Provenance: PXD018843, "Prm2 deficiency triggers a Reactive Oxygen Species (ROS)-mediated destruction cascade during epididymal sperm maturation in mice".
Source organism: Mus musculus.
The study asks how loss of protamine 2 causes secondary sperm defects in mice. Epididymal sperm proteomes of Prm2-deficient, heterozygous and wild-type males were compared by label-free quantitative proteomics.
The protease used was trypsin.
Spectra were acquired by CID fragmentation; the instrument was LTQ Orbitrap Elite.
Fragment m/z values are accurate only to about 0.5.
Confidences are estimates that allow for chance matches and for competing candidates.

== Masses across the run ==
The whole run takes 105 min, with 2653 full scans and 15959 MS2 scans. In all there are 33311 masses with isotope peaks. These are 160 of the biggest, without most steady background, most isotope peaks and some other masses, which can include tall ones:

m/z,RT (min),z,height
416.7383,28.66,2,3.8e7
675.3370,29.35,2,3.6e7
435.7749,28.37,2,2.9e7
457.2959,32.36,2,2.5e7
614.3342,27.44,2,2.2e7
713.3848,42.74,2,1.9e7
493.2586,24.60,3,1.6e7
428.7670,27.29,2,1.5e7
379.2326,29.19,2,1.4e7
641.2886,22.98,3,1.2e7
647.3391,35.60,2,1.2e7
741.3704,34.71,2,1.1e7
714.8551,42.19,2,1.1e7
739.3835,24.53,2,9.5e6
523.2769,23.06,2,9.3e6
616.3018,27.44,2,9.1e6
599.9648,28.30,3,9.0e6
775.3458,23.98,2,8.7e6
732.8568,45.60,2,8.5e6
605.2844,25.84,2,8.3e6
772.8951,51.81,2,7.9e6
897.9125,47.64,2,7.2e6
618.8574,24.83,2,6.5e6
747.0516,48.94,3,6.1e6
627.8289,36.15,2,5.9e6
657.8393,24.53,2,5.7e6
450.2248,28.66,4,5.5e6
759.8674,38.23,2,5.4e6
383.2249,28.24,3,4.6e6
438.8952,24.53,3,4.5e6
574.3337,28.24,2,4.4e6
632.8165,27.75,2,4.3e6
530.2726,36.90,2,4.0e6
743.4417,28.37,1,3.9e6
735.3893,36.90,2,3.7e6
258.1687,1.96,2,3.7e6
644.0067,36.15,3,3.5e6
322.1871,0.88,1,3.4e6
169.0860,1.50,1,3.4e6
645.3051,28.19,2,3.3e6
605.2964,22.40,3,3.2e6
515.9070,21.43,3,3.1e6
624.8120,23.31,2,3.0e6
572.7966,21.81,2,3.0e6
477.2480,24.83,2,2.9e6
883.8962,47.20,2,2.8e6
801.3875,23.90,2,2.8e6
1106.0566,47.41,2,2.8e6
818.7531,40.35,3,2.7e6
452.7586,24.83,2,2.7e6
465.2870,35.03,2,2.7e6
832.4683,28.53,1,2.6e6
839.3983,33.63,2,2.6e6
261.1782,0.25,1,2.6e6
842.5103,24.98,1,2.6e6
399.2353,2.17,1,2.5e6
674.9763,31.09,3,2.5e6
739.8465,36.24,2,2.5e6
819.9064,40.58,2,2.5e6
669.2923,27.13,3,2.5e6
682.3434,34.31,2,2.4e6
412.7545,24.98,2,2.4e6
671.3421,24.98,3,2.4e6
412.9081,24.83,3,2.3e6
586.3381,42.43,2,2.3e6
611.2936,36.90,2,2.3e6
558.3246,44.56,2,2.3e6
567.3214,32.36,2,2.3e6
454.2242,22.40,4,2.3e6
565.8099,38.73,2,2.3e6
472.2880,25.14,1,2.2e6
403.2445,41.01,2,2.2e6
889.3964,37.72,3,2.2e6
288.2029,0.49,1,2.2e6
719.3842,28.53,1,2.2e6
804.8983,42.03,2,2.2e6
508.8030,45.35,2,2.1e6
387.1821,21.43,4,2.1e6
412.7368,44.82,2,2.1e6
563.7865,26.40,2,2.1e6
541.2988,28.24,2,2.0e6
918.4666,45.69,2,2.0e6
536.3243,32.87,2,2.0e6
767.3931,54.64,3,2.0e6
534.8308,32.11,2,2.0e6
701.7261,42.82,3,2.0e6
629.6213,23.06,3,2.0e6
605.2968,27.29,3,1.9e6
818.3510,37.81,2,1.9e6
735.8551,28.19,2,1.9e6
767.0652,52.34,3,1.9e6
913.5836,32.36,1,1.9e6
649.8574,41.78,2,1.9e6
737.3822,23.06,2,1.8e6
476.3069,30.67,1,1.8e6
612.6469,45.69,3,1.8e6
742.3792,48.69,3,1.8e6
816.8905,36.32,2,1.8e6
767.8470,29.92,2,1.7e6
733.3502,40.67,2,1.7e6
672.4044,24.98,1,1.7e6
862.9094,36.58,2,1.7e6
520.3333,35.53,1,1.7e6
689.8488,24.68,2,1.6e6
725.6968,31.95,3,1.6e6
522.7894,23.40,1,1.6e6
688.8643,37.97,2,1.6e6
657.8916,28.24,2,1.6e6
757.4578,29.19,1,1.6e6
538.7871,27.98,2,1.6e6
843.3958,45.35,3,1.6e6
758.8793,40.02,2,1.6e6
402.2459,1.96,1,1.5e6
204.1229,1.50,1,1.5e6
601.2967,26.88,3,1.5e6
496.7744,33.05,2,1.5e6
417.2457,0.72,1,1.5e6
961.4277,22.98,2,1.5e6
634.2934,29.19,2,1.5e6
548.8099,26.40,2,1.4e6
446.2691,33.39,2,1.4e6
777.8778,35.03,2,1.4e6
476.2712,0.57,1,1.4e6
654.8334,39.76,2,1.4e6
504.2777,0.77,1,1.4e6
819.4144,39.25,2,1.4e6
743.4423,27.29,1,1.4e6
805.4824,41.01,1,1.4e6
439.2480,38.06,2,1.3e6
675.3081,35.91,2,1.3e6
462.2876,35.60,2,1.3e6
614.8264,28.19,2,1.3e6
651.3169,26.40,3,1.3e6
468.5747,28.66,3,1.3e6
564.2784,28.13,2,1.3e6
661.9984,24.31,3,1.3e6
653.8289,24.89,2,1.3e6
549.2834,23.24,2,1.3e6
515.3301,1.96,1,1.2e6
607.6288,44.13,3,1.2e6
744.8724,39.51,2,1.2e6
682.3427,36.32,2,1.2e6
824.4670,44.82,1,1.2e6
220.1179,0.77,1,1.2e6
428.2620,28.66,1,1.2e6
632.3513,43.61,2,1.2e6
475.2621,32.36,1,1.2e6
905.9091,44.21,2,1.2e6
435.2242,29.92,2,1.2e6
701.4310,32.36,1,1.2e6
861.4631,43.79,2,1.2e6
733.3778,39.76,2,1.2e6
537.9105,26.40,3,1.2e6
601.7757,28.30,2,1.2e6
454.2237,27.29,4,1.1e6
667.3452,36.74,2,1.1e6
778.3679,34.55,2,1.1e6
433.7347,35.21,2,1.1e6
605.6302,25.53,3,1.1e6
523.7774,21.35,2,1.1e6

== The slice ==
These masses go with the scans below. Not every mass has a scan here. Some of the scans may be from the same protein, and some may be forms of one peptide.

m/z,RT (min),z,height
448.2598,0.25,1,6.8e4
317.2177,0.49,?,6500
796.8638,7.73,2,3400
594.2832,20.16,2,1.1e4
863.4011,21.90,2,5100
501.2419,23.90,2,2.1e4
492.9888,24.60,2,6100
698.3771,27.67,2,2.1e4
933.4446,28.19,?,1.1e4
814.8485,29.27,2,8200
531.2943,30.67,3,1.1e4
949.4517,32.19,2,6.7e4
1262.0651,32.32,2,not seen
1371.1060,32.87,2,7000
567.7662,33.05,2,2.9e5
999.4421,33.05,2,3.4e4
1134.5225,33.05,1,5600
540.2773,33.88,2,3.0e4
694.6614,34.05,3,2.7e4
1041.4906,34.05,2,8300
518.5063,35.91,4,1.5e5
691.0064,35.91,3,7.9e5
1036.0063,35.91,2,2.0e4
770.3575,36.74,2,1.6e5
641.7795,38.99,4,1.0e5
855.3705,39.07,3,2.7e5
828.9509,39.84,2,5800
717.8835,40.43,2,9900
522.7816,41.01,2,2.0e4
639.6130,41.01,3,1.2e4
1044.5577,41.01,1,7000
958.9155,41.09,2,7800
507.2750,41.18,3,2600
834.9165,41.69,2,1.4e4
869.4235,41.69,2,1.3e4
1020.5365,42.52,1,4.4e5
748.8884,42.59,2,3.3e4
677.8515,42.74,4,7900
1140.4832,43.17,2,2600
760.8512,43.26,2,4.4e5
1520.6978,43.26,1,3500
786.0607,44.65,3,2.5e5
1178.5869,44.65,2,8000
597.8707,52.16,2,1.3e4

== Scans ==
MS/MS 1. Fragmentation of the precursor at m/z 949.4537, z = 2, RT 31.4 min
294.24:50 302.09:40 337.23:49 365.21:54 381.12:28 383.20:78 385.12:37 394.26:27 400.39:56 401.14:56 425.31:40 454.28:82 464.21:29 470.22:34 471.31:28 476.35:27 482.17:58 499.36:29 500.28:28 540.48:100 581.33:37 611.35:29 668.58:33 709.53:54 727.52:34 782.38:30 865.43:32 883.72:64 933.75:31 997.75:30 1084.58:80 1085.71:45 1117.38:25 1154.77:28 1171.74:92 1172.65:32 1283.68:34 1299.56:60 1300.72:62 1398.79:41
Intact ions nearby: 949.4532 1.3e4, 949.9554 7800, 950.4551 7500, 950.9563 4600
Matches:
- VN[Deamidated]GEVVQSSNTNQM[Oxidation]VFK (confidence 0.98)
Marked peaks: 294.24: y2+, 383.20: b4-H2O+, 401.14: b4+, 499.36: y8++, 540.48: y4+, 581.33: b6-H2O+, 668.58: y5+, 709.53: b7-H2O+, 727.52: b7+, 782.38: y6+, 883.72: y7+, 997.75: y8+, 1084.58: y9+, 1085.71: y9+ iso1, 1154.77: y10-NH3+, 1171.74: y10+, 1172.65: y10+ iso1, 1299.56: y11+, 1398.79: y12+

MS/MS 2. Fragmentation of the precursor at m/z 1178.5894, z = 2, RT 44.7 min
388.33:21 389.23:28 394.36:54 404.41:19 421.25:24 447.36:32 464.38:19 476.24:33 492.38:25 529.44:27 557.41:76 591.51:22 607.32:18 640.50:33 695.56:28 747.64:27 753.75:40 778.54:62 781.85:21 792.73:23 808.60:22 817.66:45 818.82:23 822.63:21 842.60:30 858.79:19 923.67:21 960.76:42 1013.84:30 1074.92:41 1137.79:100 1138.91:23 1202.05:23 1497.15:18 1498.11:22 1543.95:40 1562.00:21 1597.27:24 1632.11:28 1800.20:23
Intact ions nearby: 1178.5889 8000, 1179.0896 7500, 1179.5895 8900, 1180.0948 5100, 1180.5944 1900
Matches:
- VDSTPGPAAYM[Oxidation]LPVVM[Oxidation]GPHTVGK (confidence 0.90)
Marked peaks: 404.41: y4+, 529.44: a6+, 557.41: b6+, 695.56: y7+, 778.54: b9-H2O+, 842.60: y8+, 923.67: y9-H2O+, 1137.79: y11+, 1138.91: y11+ iso1, 1543.95: y14-NH3+, 1632.11: y15+, 1800.20: y17+

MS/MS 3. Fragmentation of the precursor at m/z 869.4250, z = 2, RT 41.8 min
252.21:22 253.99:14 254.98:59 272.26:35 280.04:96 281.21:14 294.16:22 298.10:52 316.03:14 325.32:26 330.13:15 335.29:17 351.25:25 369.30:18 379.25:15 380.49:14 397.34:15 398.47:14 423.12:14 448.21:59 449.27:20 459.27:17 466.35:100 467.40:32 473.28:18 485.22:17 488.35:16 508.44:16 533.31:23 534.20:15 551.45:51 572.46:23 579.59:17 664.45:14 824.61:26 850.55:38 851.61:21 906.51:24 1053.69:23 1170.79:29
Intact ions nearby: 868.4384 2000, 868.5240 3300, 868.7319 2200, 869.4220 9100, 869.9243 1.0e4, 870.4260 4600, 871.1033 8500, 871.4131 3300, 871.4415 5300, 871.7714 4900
Matches:
- TEVEILM[Oxidation]NQIQEM[Oxidation]K (confidence 0.99)
Marked peaks: 294.16: y2+, 330.13: b3+, 423.12: y3+, 459.27: b4+, 533.31: y4-H2O+, 551.45: y4+, 572.46: b5+, 664.45: y5+, 906.51: y7+, 1053.69: y8+, 1170.79: b10-NH3+

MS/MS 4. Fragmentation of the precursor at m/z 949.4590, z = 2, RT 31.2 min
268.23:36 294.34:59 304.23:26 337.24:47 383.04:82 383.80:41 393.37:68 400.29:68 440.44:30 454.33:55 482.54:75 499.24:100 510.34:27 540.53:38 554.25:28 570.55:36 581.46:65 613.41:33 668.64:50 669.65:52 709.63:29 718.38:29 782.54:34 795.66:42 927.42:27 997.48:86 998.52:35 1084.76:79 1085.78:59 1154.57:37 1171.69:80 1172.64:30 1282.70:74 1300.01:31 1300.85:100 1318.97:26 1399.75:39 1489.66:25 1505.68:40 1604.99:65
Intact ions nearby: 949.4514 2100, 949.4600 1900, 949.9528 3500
Matches:
- VNGEVVQSSN[Deamidated]TNQM[Oxidation]VFK (confidence 0.35)
- VNGEVVQ[Deamidated]SSNTNQM[Oxidation]VFK (confidence 0.30)
- VNGEVVQSSNTNQM[Oxidation]VFK isolated at M+1 (confidence 0.10)
- VNGEVVQSSNTN[Deamidated]QM[Oxidation]VFK (confidence 0.05)
Marked peaks (top candidate): 294.34: y2+, 393.37: y3+, 400.29: b4+, 499.24: b5+, 540.53: y4+, 581.46: b6-NH3+, 668.64: y5+, 709.63: b7-NH3+, 782.54: y6+, 1172.64: y10+, 1300.85: y11+, 1399.75: y12+, 1505.68: b14+, 1604.99: b15+

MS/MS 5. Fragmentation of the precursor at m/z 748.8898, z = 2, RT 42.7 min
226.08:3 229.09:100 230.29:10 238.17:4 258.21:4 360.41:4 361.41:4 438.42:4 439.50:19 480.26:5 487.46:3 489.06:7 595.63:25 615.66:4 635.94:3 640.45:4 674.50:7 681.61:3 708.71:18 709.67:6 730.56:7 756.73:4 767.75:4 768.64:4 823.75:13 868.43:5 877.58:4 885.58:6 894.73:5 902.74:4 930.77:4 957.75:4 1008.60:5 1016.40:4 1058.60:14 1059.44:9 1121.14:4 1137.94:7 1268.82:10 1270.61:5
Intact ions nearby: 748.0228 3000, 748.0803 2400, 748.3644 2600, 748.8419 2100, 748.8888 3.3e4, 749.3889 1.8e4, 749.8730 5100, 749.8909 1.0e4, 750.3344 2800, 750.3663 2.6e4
Matches:
- SSGQENADLRPLPL (confidence 0.99)
Marked peaks: 229.09: y2+, 360.41: b4+, 439.50: y4+, 595.63: y5+, 674.50: b7+, 708.71: y6+, 709.67: y6+ iso1, 823.75: y7+, 877.58: y8-NH3+, 885.58: b9-NH3+, 894.73: y8+, 902.74: b9+, 1008.60: y9+, 1058.60: b10+, 1059.44: b10+ iso1, 1268.82: b12+

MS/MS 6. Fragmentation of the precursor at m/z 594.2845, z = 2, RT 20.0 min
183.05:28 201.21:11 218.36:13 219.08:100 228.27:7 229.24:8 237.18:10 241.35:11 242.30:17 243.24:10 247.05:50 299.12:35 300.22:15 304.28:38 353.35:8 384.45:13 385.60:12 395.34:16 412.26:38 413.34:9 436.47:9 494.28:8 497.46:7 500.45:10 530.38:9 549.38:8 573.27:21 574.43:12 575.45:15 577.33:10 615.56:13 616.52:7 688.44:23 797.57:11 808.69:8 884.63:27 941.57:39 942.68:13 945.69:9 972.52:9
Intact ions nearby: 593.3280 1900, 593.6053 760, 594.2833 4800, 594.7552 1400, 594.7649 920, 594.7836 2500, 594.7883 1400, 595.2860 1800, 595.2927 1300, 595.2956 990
Matches:
- M[Oxidation]VGPVDPEEAK (confidence 0.98)
Marked peaks: 201.21: y2-NH3+, 218.36: y2+, 219.08: a2+, 229.24: b2-H2O+, 247.05: b2+, 304.28: b3+, 500.45: b5+, 573.27: y5+, 615.56: b6+, 688.44: y6+, 884.63: y8+, 941.57: y9+, 942.68: y9+ iso1

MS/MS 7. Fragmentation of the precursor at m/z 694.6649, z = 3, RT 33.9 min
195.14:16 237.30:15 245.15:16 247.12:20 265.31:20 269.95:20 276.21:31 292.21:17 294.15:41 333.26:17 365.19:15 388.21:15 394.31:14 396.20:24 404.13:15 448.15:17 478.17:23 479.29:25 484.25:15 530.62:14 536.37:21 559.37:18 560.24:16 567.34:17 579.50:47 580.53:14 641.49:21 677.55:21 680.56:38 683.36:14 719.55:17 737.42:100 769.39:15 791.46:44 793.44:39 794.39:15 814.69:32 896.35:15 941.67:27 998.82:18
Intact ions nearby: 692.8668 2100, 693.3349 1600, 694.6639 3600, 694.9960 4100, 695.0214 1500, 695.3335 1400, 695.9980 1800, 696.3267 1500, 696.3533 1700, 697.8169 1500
Matches:
- HGVPSSNNYQGGFGTTLM[Oxidation]AK (confidence 0.99)
Marked peaks: 195.14: b2+, 276.21: b3-H2O+, 294.15: b3+, 365.19: y3+, 478.17: b5+ or y4+, 579.50: y5+, 580.53: y5+ iso1, 680.56: y6+, 737.42: y7+, 793.44: b8+, 794.39: b8+ iso1, 941.67: y9+

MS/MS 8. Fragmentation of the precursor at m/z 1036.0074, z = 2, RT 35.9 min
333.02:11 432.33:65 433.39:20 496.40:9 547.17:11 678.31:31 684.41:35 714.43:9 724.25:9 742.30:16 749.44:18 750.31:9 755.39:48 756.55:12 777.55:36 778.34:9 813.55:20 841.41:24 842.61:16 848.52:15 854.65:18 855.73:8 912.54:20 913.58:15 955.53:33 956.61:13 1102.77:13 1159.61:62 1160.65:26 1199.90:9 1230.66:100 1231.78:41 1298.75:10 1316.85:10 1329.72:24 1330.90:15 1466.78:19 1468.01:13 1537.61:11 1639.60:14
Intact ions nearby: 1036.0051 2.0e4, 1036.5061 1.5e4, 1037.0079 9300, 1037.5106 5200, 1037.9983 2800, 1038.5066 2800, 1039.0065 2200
Matches:
- ATDVM[Oxidation]AHVAGFTVAHDVSAR (confidence 0.99)
Marked peaks: 432.33: y4+, 433.39: y4+ iso1, 547.17: y5+, 684.41: y6+, 714.43: a7+, 724.25: b7-H2O+, 742.30: b7+, 755.39: y7+, 756.55: y7+ iso1, 841.41: b8+, 842.61: b8+ iso1, 854.65: y8+, 855.73: y8+ iso1, 912.54: b9+, 955.53: y9+, 956.61: y9+ iso1, 1102.77: y10+, 1159.61: y11+, 1160.65: y11+ iso1, 1230.66: y12+, 1231.78: y12+ iso1, 1329.72: y13+, 1330.90: y13+ iso1, 1466.78: y14+

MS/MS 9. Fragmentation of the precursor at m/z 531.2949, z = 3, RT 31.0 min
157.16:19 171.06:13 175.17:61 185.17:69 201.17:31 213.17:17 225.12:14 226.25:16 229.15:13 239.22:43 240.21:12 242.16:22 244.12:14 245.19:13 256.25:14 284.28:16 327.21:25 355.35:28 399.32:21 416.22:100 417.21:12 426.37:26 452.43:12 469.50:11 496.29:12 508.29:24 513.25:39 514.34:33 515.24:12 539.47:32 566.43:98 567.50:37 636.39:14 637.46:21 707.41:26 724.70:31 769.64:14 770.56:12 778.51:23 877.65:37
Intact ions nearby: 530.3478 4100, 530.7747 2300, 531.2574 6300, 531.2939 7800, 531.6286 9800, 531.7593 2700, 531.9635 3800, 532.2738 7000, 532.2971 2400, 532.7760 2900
Matches:
- PGAEALTEVSAPPKPK (confidence 0.99)
Marked peaks: 226.25: b3+, 355.35: b4+, 426.37: b5+, 452.43: y4-NH3+, 469.50: y4+, 539.47: b6+, 566.43: y5+, 567.50: y5+ iso1, 637.46: y6+, 724.70: y7+, 769.64: b8+

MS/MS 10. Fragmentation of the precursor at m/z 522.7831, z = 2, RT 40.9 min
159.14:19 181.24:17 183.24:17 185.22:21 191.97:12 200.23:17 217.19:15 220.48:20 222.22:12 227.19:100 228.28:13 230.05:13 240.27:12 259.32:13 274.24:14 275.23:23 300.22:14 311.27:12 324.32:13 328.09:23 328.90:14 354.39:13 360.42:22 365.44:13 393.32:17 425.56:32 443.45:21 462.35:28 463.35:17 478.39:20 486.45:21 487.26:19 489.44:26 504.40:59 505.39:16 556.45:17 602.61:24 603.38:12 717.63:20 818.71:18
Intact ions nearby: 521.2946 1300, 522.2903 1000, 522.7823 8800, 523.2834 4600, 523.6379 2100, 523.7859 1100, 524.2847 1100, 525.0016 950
Matches:
- [Acetyl]-ALTDIDVQK (confidence 0.95)
Marked peaks: 227.19: b2+, 275.23: y2+, 300.22: a3+, 425.56: b4-H2O+, 443.45: b4+, 489.44: y4+, 556.45: b5+, 602.61: y5+, 717.63: y6+, 818.71: y7+

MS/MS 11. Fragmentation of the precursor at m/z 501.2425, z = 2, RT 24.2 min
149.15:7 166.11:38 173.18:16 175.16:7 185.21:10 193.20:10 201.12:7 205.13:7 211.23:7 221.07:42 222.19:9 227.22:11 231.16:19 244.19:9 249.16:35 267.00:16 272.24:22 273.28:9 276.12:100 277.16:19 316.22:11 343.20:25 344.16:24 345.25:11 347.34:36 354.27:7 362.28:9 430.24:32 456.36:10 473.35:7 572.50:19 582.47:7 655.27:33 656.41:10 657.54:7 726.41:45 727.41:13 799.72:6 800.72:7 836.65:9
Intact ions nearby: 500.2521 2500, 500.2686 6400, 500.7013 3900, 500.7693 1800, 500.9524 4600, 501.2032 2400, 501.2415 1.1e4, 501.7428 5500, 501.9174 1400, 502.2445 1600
Matches:
- FKAPQYTM[Oxidation] (confidence 0.99)
Marked peaks: 149.15: y1-NH3+, 166.11: y1+, 249.16: y2-H2O+, 267.00: y2+, 276.12: b2+, 347.34: b3+, 430.24: y3+, 572.50: b5+, 655.27: y5+, 656.41: y5+ iso1, 726.41: y6+, 727.41: y6+ iso1, 836.65: b7+

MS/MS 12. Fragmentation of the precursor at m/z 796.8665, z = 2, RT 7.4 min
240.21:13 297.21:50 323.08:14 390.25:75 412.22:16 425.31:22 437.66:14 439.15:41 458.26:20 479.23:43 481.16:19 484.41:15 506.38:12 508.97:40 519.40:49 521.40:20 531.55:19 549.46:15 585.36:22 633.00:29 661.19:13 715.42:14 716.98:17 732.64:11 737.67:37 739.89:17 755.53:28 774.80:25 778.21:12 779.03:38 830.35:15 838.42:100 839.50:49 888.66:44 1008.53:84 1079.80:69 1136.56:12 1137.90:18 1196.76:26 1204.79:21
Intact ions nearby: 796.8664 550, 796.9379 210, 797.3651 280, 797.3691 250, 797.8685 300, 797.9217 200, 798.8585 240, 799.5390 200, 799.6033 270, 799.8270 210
Matches:
- AEQQGAGLTM[Oxidation]AEGGEK (confidence 0.99)
Marked peaks: 390.25: y4+, 519.40: y5+, 531.55: y11-H2O++, 585.36: b6+, 633.00: y13++, 737.67: y7+, 755.53: b8+, 838.42: y8+, 839.50: y8+ iso1, 1008.53: y10+, 1079.80: y11+, 1136.56: y12+

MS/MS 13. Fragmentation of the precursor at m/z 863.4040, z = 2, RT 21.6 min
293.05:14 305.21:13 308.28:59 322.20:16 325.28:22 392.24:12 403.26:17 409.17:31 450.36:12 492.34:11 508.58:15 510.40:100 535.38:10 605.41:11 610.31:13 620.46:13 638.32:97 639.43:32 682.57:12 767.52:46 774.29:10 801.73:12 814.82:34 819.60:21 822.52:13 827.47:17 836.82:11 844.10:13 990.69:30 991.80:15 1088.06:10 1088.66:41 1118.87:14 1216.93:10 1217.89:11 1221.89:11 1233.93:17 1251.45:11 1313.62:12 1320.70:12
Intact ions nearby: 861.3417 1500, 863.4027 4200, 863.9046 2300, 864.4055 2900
Matches:
- VAHSDKPGS[Phospho]TSAVSFR (confidence 0.75)
- VAHSDKPGSTS[Phospho]AVSFR (confidence 0.20)
Marked peaks (top candidate): 305.21: y2-NH3+, 308.28: b3+, 322.20: y2+, 392.24: y3-NH3+, 409.17: y3+, 492.34: b5-H2O+, 508.58: y4+, 510.40: b5+, 620.46: b6-H2O+, 638.32: b6+, 639.43: b6+ iso1, 767.52: y7+, 814.82: precursor-H3PO4++, 990.69: y10-H3PO4+, 991.80: y10-H3PO4+ iso1, 1088.66: y10+, 1118.87: y11-H3PO4+, 1313.62: y12-H2O+, 1320.70: y13-H3PO4+

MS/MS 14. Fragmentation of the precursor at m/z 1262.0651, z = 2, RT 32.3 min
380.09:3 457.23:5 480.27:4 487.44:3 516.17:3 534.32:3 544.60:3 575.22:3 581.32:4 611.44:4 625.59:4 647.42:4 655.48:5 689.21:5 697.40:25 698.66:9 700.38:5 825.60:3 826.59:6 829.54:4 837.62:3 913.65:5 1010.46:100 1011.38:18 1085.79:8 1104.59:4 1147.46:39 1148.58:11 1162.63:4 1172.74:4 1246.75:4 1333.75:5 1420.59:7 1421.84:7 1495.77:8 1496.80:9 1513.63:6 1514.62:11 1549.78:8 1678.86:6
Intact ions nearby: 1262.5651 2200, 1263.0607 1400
Matches:
- ETESSLAQQESSVHPSEYTEER (confidence 0.99)
Marked peaks: 647.42: b6+, 697.40: y5+, 700.38: b7-H2O+, 826.59: y6+, 829.54: b8-NH3+, 913.65: y7+, 1010.46: y8+, 1011.38: y8+ iso1, 1085.79: b10-H2O+, 1147.46: y9+, 1148.58: y9+ iso1, 1162.63: a11+, 1172.74: b11-H2O+, 1246.75: y10+, 1333.75: y11+, 1420.59: y12+, 1495.77: b14-H2O+, 1496.80: b14-NH3+, 1513.63: b14+, 1549.78: y13+

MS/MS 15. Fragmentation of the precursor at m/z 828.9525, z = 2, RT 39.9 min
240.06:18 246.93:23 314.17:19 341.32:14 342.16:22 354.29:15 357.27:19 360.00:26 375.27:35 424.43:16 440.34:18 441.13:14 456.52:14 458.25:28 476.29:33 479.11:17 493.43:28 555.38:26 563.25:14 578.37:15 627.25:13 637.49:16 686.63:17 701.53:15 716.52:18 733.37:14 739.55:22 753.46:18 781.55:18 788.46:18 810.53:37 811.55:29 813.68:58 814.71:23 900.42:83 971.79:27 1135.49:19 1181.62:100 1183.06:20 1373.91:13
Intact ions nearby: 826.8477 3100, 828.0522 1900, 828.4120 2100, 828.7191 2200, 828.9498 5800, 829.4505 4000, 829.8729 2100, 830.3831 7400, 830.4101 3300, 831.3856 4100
Matches:
- FVQTPIASPQLQEAK (confidence 0.99)
Marked peaks: 357.27: b3-H2O+, 375.27: b3+, 458.25: b4-H2O+ or y4-NH3+, 476.29: b4+, 555.38: b5-H2O+, 686.63: b6+, 716.52: y6+, 739.55: b7-H2O+, 813.68: y7+, 814.71: y7+ iso1, 900.42: y8+, 971.79: y9+, 1181.62: y11+

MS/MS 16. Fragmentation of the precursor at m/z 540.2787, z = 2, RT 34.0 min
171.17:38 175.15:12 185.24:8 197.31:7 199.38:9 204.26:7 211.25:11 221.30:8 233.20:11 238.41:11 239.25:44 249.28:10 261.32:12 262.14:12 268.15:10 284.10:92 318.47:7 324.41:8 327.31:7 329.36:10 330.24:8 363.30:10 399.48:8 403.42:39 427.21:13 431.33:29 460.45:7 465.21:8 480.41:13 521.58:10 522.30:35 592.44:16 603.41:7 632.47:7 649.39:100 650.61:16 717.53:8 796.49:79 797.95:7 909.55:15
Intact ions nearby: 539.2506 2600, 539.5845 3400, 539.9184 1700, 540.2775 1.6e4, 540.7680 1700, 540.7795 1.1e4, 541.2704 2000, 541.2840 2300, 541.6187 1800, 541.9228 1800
Matches:
- GILFGDNTSR (confidence 0.99)
Marked peaks: 171.17: b2+, 175.15: y1+, 262.14: y2+, 284.10: b3+, 363.30: y3+, 403.42: a4+, 431.33: b4+, 592.44: y5+, 603.41: b6+, 632.47: y6-NH3+, 649.39: y6+, 717.53: b7+, 796.49: y7+, 909.55: y8+

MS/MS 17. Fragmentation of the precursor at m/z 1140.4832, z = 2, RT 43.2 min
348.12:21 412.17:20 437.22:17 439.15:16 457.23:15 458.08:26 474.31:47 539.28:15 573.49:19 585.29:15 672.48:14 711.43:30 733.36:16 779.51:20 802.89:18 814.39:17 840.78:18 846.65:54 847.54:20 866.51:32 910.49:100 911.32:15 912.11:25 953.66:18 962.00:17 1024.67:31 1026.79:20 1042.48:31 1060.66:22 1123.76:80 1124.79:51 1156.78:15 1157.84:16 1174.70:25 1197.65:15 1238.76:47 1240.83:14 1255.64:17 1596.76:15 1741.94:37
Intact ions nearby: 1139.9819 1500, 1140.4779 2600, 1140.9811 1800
Matches:
- DDGEDSLTHADVNPFQTM[Oxidation]DR isolated at M+1 (confidence 0.80)
Marked peaks: 437.22: y3+, 910.49: y7+, 911.32: y7+ iso1, 1024.67: y8+, 1123.76: y9+, 1124.79: y9+ iso1, 1238.76: y10+, 1255.64: b12+, 1596.76: b15-NH3+, 1741.94: b16+

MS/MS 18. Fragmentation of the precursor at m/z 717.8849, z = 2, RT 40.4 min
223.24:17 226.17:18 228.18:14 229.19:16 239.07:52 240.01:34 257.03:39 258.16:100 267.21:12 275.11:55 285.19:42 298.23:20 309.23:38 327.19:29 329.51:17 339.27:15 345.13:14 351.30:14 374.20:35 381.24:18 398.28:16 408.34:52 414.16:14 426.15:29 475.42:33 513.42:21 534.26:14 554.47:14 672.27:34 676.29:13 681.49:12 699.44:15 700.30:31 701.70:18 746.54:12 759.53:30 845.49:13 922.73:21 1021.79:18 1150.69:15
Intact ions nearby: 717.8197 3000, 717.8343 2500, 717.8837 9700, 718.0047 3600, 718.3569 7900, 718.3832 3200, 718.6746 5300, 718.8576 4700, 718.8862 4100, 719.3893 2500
Matches:
- NAVEVYSGANGILK (confidence 0.90)
Marked peaks: 257.03: a3+, 267.21: b3-H2O+, 285.19: b3+, 414.16: b4+, 513.42: b5+, 672.27: y7+, 676.29: b6+, 746.54: b7-NH3+, 759.53: y8+, 922.73: y9+, 1021.79: y10+, 1150.69: y11+

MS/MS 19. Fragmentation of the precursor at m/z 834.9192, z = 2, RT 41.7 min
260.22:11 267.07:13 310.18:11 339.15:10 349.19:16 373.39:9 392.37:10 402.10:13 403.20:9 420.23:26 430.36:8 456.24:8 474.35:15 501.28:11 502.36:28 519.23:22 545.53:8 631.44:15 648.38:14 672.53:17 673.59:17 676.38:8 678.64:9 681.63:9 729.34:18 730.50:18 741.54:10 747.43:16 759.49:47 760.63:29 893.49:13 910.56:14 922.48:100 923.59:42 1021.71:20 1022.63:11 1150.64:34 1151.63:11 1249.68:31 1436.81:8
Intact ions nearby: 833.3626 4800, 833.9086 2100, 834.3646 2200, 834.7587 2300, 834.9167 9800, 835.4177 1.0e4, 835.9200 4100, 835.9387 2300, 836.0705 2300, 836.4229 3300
Relative to scan 18, this peptide measures about 234.07 Da heavier. Recurring here: scan 18's y7+, y8+, y9+, y10+ and y11+. Shifted by that mass: that scan's b3+ to 519.23 (b5+ here), b4+ to 648.38 (b6+ here), b5+ to 747.43 (b7+ here), b6+ to 910.56 (b8+ here).
Matches:
- SM[Oxidation]NAVEVYSGANGILK (confidence 0.99)
Marked peaks: 260.22: y2+, 349.19: b3+, 373.39: y3+, 392.37: a4+, 402.10: b4-H2O+, 420.23: b4+, 430.36: y4+, 501.28: b5-H2O+, 502.36: b5-NH3+, 519.23: b5+, 631.44: b6-NH3+, 648.38: b6+, 672.53: y7+, 729.34: b7-H2O+, 730.50: b7-NH3+, 741.54: y8-H2O+, 747.43: b7+, 759.49: y8+, 760.63: y8+ iso1, 893.49: b8-NH3+, 910.56: b8+, 922.48: y9+, 923.59: y9+ iso1, 1021.71: y10+, 1022.63: y10+ iso1, 1150.64: y11+, 1151.63: y11+ iso1, 1249.68: y12+

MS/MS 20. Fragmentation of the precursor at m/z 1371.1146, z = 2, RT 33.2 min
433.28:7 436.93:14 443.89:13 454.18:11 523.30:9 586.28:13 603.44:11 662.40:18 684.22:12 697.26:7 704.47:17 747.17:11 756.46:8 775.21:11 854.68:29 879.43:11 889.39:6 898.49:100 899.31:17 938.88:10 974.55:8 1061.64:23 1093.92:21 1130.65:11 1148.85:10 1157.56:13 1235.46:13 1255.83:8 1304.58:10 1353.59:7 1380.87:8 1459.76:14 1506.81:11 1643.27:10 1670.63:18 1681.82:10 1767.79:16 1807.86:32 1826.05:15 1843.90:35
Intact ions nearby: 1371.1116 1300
Matches:
- SSPSSSLSPGSGGTDSDSSYPPTPTTER (confidence 0.90)
Marked peaks: 586.28: y5-NH3+, 603.44: y5+, 704.47: y6+, 898.49: y8+, 899.31: y8+ iso1, 974.55: b11+, 1061.64: y9+, 1130.65: y10-H2O+, 1148.85: y10+ or y23++, 1235.46: y11+ or y25++, 1304.58: b15+, 1506.81: b17+, 1767.79: y17+, 1843.90: b20+

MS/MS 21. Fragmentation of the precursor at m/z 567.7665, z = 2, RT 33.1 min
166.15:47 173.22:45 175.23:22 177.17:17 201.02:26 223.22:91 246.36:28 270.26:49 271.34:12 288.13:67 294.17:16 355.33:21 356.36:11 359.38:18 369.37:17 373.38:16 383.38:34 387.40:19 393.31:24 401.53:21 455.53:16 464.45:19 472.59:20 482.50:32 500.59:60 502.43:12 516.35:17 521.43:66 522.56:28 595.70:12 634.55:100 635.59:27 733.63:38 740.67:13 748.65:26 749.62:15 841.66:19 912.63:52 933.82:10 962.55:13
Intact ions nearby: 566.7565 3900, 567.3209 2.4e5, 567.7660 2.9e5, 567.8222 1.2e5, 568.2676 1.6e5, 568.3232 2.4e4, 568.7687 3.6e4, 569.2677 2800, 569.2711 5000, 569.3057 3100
Compared with scan 8, the neutral mass is about 936.48 Da lighter. Shared peaks include that scan's b8+ and b9+. Shifted by that mass: that scan's y10+ to 166.15 (y1+ here), y11+ to 223.22 (y2+ here), y12+ to 294.17 (y3+ here), y13+ to 393.31 (y4+ here).
Matches:
- ATDVM[Oxidation]AHVAGF (confidence 0.99)
Marked peaks: 166.15: y1+, 173.22: b2+, 223.22: y2+, 270.26: b3-H2O+, 288.13: b3+, 294.17: y3+, 359.38: a4+, 369.37: b4-H2O+, 387.40: b4+, 393.31: y4+, 516.35: b5-H2O+, 748.65: y7+, 749.62: y7+ iso1, 841.66: b8+, 912.63: b9+, 962.55: y9+

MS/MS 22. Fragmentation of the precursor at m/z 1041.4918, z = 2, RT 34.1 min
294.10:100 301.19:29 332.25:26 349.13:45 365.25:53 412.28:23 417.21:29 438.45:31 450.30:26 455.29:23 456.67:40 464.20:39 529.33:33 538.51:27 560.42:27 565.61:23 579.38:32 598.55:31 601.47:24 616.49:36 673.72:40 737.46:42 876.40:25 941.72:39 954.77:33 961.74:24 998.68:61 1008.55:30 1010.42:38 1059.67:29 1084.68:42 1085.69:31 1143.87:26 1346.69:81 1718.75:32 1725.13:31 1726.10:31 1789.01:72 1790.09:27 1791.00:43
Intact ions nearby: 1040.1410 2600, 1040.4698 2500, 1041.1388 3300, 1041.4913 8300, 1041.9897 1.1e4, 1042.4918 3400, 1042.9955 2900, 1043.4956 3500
Same neutral mass as scan 7, in a different charge state and at about the same time. Shared peaks include that scan's b3+, y3+, y5+, y7+ and y9+.
Matches:
- HGVPSSNNYQGGFGTTLM[Oxidation]AK (confidence 0.80)
Marked peaks: 294.10: b3+, 365.25: y3+, 450.30: a5+, 565.61: b6+, 579.38: y5+, 673.72: b13++, 737.46: y7+, 941.72: y9+, 998.68: y10+, 1084.68: b10+, 1085.69: b10+ iso1, 1789.01: y17+, 1790.09: y17+ iso1

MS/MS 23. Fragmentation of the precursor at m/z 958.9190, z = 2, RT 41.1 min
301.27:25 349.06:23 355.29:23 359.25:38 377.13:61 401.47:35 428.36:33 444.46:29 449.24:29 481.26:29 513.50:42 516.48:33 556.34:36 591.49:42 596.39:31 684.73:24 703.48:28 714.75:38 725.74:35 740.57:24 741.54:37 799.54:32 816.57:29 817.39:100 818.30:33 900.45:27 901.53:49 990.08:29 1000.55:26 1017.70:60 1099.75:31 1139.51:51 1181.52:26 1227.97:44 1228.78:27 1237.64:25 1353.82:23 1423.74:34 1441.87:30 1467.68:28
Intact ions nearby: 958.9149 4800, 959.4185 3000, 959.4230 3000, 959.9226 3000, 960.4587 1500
Matches:
- ERDDGEDSLTHADVNPF (confidence 0.99)
Marked peaks: 359.25: y3-H2O+, 377.13: y3+, 401.47: b3+, 516.48: b4+, 556.34: b5-NH3+, 591.49: y5+, 799.54: y7+, 816.57: y15++, 817.39: b7+, 818.30: b7+ iso1, 900.45: y8+, 1000.55: b9-NH3+, 1017.70: b9+, 1237.64: b11-H2O+, 1423.74: b13-H2O+, 1441.87: b13+

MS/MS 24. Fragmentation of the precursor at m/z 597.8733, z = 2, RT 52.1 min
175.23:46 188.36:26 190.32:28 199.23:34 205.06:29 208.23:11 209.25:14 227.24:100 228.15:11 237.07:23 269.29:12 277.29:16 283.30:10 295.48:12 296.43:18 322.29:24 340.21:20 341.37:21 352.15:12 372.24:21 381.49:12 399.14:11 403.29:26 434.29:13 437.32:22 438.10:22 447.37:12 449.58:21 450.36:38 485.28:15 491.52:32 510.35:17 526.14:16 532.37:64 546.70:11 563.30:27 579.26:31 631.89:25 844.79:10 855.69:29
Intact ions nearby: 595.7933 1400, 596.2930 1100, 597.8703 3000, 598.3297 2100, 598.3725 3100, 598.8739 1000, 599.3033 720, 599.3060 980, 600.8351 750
Matches:
- LLLSHVPIFR (confidence 0.35)
Marked peaks: 175.23: y1+, 199.23: a2+, 209.25: b2-H2O+, 227.24: b2+, 322.29: y2+ or b3-H2O+, 340.21: b3+, 532.37: y4+, 855.69: b8-H2O+ or y7+

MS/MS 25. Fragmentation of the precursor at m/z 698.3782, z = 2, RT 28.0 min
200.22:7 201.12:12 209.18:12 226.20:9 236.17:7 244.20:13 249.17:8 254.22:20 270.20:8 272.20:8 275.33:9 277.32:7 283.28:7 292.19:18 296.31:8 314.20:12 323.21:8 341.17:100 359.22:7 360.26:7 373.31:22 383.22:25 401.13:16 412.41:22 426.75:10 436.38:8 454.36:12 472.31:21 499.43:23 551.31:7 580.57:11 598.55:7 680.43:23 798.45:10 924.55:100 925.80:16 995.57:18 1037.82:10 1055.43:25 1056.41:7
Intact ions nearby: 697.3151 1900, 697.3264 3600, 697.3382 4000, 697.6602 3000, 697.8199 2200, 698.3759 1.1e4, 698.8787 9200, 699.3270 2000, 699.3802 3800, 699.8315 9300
Matches:
- LSAEAPTQVSAPPK (confidence 0.99)
Marked peaks: 201.12: b2+, 226.20: y2-H2O+, 244.20: y2+ or a3+, 254.22: b3-H2O+, 272.20: b3+, 323.21: y3-H2O+, 341.17: y3+, 373.31: a4+, 383.22: b4-H2O+, 401.13: b4+, 412.41: y4+, 454.36: b5-H2O+, 472.31: b5+, 499.43: y5+, 551.31: b6-H2O+, 798.45: b8+, 924.55: y9+, 995.57: y10+, 1055.43: b11+, 1056.41: b11+ iso1

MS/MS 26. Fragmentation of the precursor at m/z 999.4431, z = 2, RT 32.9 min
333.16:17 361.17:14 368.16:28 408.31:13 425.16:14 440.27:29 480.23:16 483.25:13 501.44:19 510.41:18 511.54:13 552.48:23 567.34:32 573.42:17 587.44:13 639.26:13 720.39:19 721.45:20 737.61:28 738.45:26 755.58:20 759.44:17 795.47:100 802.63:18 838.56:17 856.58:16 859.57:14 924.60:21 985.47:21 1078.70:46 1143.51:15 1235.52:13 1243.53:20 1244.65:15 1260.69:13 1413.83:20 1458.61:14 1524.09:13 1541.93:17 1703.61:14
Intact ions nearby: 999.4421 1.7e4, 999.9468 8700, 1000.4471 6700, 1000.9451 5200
Against scan 12, this peptide measures about 405.15 Da heavier. Shared peaks include scan 12's b8+. Shifted by that mass: scan 12's y4+ to 795.47 (y7+ here), y5+ to 924.60 (y8+ here), y10+ to 1413.83 (y13+ here), y12+ to 1541.93 (y15+ here).
Matches:
- AEQQGAGLTM[Oxidation]AEGGEKEEF (confidence 0.99)
Marked peaks: 440.27: b4-NH3+, 552.48: y4+, 567.34: b6-H2O+, 721.45: y6-NH3+, 737.61: b8-H2O+, 755.58: b8+, 795.47: y7+, 838.56: b9-H2O+, 856.58: b9+, 924.60: y8+, 1260.69: b13+, 1413.83: y13+, 1541.93: y15+

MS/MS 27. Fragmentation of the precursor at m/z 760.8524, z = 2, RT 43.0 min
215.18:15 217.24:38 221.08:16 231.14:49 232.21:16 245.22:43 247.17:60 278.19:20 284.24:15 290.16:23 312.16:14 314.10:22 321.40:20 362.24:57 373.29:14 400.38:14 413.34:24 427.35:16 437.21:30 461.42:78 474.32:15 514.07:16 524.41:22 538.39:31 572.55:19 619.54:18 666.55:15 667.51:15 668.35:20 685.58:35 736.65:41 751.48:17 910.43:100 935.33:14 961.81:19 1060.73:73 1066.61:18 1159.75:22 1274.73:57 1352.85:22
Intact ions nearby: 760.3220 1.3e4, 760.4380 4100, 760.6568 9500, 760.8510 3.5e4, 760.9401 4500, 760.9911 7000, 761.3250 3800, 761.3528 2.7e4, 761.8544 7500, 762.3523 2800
Matches:
- HSDYM[Oxidation]TPLVVDVE (confidence 0.90)
Marked peaks: 247.17: y2+, 312.16: a3+, 362.24: y3+, 461.42: y4+, 751.48: b6+, 961.81: b8+, 1060.73: b9+, 1159.75: b10+, 1274.73: b11+

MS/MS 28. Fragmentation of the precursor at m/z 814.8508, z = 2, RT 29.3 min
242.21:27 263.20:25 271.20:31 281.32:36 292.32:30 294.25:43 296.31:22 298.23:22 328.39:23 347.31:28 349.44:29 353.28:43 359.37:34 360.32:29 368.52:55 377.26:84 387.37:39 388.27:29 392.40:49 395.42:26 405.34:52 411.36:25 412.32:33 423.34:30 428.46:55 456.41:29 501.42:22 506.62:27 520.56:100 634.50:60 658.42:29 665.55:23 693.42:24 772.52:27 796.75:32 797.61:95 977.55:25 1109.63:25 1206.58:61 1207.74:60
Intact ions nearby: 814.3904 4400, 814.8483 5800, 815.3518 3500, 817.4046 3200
Matches:
- GDSYPGPGTYNPEM[Oxidation]K (confidence 0.98)
Marked peaks: 242.21: b3-H2O+, 294.25: y2+, 395.42: a4+, 405.34: b4-H2O+, 423.34: b4+ or y3+, 520.56: y4+ or b5+, 634.50: y5+, 797.61: y6+, 977.55: b10-H2O+, 1109.63: y10+ or b11+, 1206.58: y11+ or b12+

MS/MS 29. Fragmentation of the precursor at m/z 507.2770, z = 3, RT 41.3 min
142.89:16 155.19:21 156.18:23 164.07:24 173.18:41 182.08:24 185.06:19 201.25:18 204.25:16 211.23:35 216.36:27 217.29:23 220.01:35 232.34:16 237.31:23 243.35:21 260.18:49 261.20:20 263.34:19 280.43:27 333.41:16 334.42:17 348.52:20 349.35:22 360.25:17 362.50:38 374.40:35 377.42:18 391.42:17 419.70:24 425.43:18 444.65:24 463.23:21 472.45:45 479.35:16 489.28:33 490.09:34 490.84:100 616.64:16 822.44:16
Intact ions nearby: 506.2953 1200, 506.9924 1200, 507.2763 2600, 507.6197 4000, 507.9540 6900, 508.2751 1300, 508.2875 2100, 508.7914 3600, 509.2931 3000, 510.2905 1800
Matches: no confident match

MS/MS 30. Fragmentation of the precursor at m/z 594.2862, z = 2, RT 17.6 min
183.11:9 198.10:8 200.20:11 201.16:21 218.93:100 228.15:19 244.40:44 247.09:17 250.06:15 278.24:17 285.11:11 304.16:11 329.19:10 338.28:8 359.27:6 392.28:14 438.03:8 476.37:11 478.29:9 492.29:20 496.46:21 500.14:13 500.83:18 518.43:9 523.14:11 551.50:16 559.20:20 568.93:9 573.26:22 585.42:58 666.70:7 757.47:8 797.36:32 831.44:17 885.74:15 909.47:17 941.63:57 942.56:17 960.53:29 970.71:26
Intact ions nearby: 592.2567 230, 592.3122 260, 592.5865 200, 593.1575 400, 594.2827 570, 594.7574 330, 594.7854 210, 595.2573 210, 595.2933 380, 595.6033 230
Same precursor as scan 6, but 2 min earlier. Recurring here: scan 6's b2+, b3+, b5+, y5+ and y9+.
Matches:
- M[Oxidation]VGPVDPEEAK (confidence 0.98)
Marked peaks: 200.20: y2-H2O+, 201.16: y2-NH3+, 218.93: a2+, 247.09: b2+, 304.16: b3+, 329.19: y3-H2O+, 476.37: y4+, 500.14: b5+, 573.26: y5+, 585.42: precursor-H2O++, 941.63: y9+, 942.56: y9+ iso1

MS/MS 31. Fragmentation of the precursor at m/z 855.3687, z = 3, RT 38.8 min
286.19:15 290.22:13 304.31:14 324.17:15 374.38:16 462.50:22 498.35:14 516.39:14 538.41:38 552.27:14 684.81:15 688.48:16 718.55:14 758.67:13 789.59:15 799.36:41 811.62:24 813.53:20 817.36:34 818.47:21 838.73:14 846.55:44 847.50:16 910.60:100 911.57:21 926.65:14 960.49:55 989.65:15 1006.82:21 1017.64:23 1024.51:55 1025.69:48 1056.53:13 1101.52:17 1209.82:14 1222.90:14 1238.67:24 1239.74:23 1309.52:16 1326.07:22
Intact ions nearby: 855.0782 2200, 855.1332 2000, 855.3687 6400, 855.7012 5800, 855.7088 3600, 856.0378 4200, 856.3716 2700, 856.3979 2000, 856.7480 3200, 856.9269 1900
Compared with scan 23, the neutral mass is about 647.26 Da heavier. The peaks in common include scan 23's b4+, b7+ and b9+. Moved by the same mass: that scan's y3+ to 1024.51 (y8+ here), y5+ to 1238.67 (y10+ here).
Matches:
- ERDDGEDSLTHADVNPFQTM[Oxidation]DR (confidence 0.98)
Marked peaks: 286.19: b2+, 290.22: y2+, 498.35: b4-H2O+, 516.39: b4+, 538.41: y4+, 799.36: b7-H2O+, 813.53: y6+, 817.36: b7+, 818.47: b7+ iso1, 910.60: y7+, 911.57: y7+ iso1, 1017.64: b9+, 1024.51: y8+, 1101.52: b10-NH3+, 1238.67: y10+, 1239.74: y10+ iso1, 1309.52: y11+

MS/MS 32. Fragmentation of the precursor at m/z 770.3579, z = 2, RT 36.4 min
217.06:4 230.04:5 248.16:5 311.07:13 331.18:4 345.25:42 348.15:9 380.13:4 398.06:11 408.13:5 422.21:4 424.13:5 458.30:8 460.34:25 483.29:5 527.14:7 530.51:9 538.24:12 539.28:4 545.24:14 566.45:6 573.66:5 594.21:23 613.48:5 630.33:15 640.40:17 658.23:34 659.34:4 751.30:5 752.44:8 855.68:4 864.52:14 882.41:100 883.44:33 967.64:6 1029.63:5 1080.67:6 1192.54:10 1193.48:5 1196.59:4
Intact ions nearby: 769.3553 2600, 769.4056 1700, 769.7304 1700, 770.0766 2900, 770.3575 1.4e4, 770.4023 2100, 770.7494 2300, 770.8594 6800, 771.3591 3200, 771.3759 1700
Matches:
- ISM[Oxidation]YM[Oxidation]PPDIDPTK (confidence 0.99)
Marked peaks: 230.04: y2-H2O+, 248.16: y2+, 331.18: b3-NH3+, 345.25: y3+, 348.15: b3+, 460.34: y4+, 483.29: a4+, 630.33: a5+, 640.40: b5-H2O+, 658.23: b5+, 659.34: b5+ iso1, 864.52: y8-H2O+, 882.41: y8+, 883.44: y8+ iso1, 967.64: b8+, 1029.63: y9+, 1080.67: b9+, 1192.54: y10+, 1193.48: y10+ iso1

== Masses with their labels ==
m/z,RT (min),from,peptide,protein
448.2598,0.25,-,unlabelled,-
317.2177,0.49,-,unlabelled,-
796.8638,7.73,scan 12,AEQQGAGLTM[Oxidation]AEGGEK,Tpi1
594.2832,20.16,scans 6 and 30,M[Oxidation]VGPVDPEEAK,Nme8
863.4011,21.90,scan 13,VAHSDKPGS[Phospho]TSAVSFR (site uncertain),Vapa
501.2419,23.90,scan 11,FKAPQYTM[Oxidation],Cimap1a
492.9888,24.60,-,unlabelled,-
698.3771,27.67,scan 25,LSAEAPTQVSAPPK,Expressed sequence BB014433 (Q8C5R5)
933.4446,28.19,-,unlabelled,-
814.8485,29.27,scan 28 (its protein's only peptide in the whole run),GDSYPGPGTYNPEM[Oxidation]K,Cimap3 (rests on one peptide)
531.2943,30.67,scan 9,PGAEALTEVSAPPKPK,Expressed sequence BB014433 (Q8C5R5)
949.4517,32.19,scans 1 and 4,VN[Deamidated]GEVVQSSNTNQM[Oxidation]VFK,Fahd2a
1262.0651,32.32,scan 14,ETESSLAQQESSVHPSEYTEER,Lrrc37a
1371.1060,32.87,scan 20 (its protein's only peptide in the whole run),SSPSSSLSPGSGGTDSDSSYPPTPTTER,Clmn (rests on one peptide)
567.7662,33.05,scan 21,ATDVM[Oxidation]AHVAGF,Fahd2a
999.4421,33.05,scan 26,AEQQGAGLTM[Oxidation]AEGGEKEEF,Tpi1
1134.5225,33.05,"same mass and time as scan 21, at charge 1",ATDVM[Oxidation]AHVAGF,Fahd2a
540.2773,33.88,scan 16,GILFGDNTSR,Atp6v1e2
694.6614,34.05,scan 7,HGVPSSNNYQGGFGTTLM[Oxidation]AK,Hibadh
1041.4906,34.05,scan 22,HGVPSSNNYQGGFGTTLM[Oxidation]AK (uncertain),"Hibadh, if the peptide is right"
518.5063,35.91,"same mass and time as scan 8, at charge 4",ATDVM[Oxidation]AHVAGFTVAHDVSAR,Fahd2a
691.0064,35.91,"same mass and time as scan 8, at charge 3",ATDVM[Oxidation]AHVAGFTVAHDVSAR,Fahd2a
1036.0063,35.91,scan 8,ATDVM[Oxidation]AHVAGFTVAHDVSAR,Fahd2a
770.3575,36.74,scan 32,ISM[Oxidation]YM[Oxidation]PPDIDPTK,Rsph14
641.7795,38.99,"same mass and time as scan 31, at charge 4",ERDDGEDSLTHADVNPFQTM[Oxidation]DR,Mlf1
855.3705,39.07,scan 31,ERDDGEDSLTHADVNPFQTM[Oxidation]DR,Mlf1
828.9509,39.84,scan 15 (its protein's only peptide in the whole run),FVQTPIASPQLQEAK,Spata32 (rests on one peptide)
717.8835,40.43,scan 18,NAVEVYSGANGILK,Hibadh
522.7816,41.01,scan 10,[Acetyl]-ALTDIDVQK,Atp6v1e2
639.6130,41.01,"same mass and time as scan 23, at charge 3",ERDDGEDSLTHADVNPF,Mlf1
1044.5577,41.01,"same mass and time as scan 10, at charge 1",[Acetyl]-ALTDIDVQK,Atp6v1e2
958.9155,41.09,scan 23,ERDDGEDSLTHADVNPF,Mlf1
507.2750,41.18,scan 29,unlabelled,-
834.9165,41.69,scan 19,SM[Oxidation]NAVEVYSGANGILK,Hibadh
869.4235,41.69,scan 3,TEVEILM[Oxidation]NQIQEM[Oxidation]K,Clec2m
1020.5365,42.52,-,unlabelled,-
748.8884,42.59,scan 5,SSGQENADLRPLPL,Abhd11
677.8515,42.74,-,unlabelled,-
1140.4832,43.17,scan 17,DDGEDSLTHADVNPFQTM[Oxidation]DR isolated at M+1 (uncertain),"Mlf1, if the peptide is right"
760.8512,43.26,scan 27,HSDYM[Oxidation]TPLVVDVE,Cimap1a
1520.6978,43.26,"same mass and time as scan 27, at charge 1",HSDYM[Oxidation]TPLVVDVE,Cimap1a
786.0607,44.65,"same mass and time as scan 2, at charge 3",VDSTPGPAAYM[Oxidation]LPVVM[Oxidation]GPHTVGK,Cimap1a
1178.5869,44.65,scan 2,VDSTPGPAAYM[Oxidation]LPVVM[Oxidation]GPHTVGK,Cimap1a
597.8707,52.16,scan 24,LLLSHVPIFR (only a guess),"Rsph14, if the peptide is right"

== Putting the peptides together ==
- Scans 1, 8 and 21: 3 peptides of Oxaloacetate tautomerase Fahd2a, mitochondrial (Fahd2a, Q3TC72). These scans cover residues 175-194 and 238-254 of its 313 residues. Scan 4 may belong here too.
- Scans 2, 11 and 27: 3 peptides of Ciliary microtubule associated protein 1A (Cimap1a, Q920N1). These scans cover residues 133-155, 195-202 and 242-254 of its 254 residues.
- Scans 7, 18 and 19: 3 peptides of 3-hydroxyisobutyrate dehydrogenase, mitochondrial (Hibadh, Q99L13). These scans cover residues 105-120 and 264-283 of its 335 residues. Scan 22 may belong here too.
- Scans 9 and 25: 2 peptides of Expressed sequence BB014433 (BB014433, Q8C5R5). These scans cover residues 159-174 and 187-200 of its 389 residues.
- Scans 10 and 16: 2 peptides of V-type proton ATPase subunit E 2 (Atp6v1e2, Q9D593). These scans cover residues 2-10 and 213-222 of its 226 residues.
- Scans 12 and 26: 2 peptides of Isoform 2 of Triosephosphate isomerase (Tpi1, P17751-2). These scans cover residues 5-23 of its 299 residues.
- Scans 23 and 31: 2 peptides of Myeloid leukemia factor 1 (Mlf1, Q9QWV4). These scans cover residues 56-77 of its 267 residues. Scan 17 may belong here too.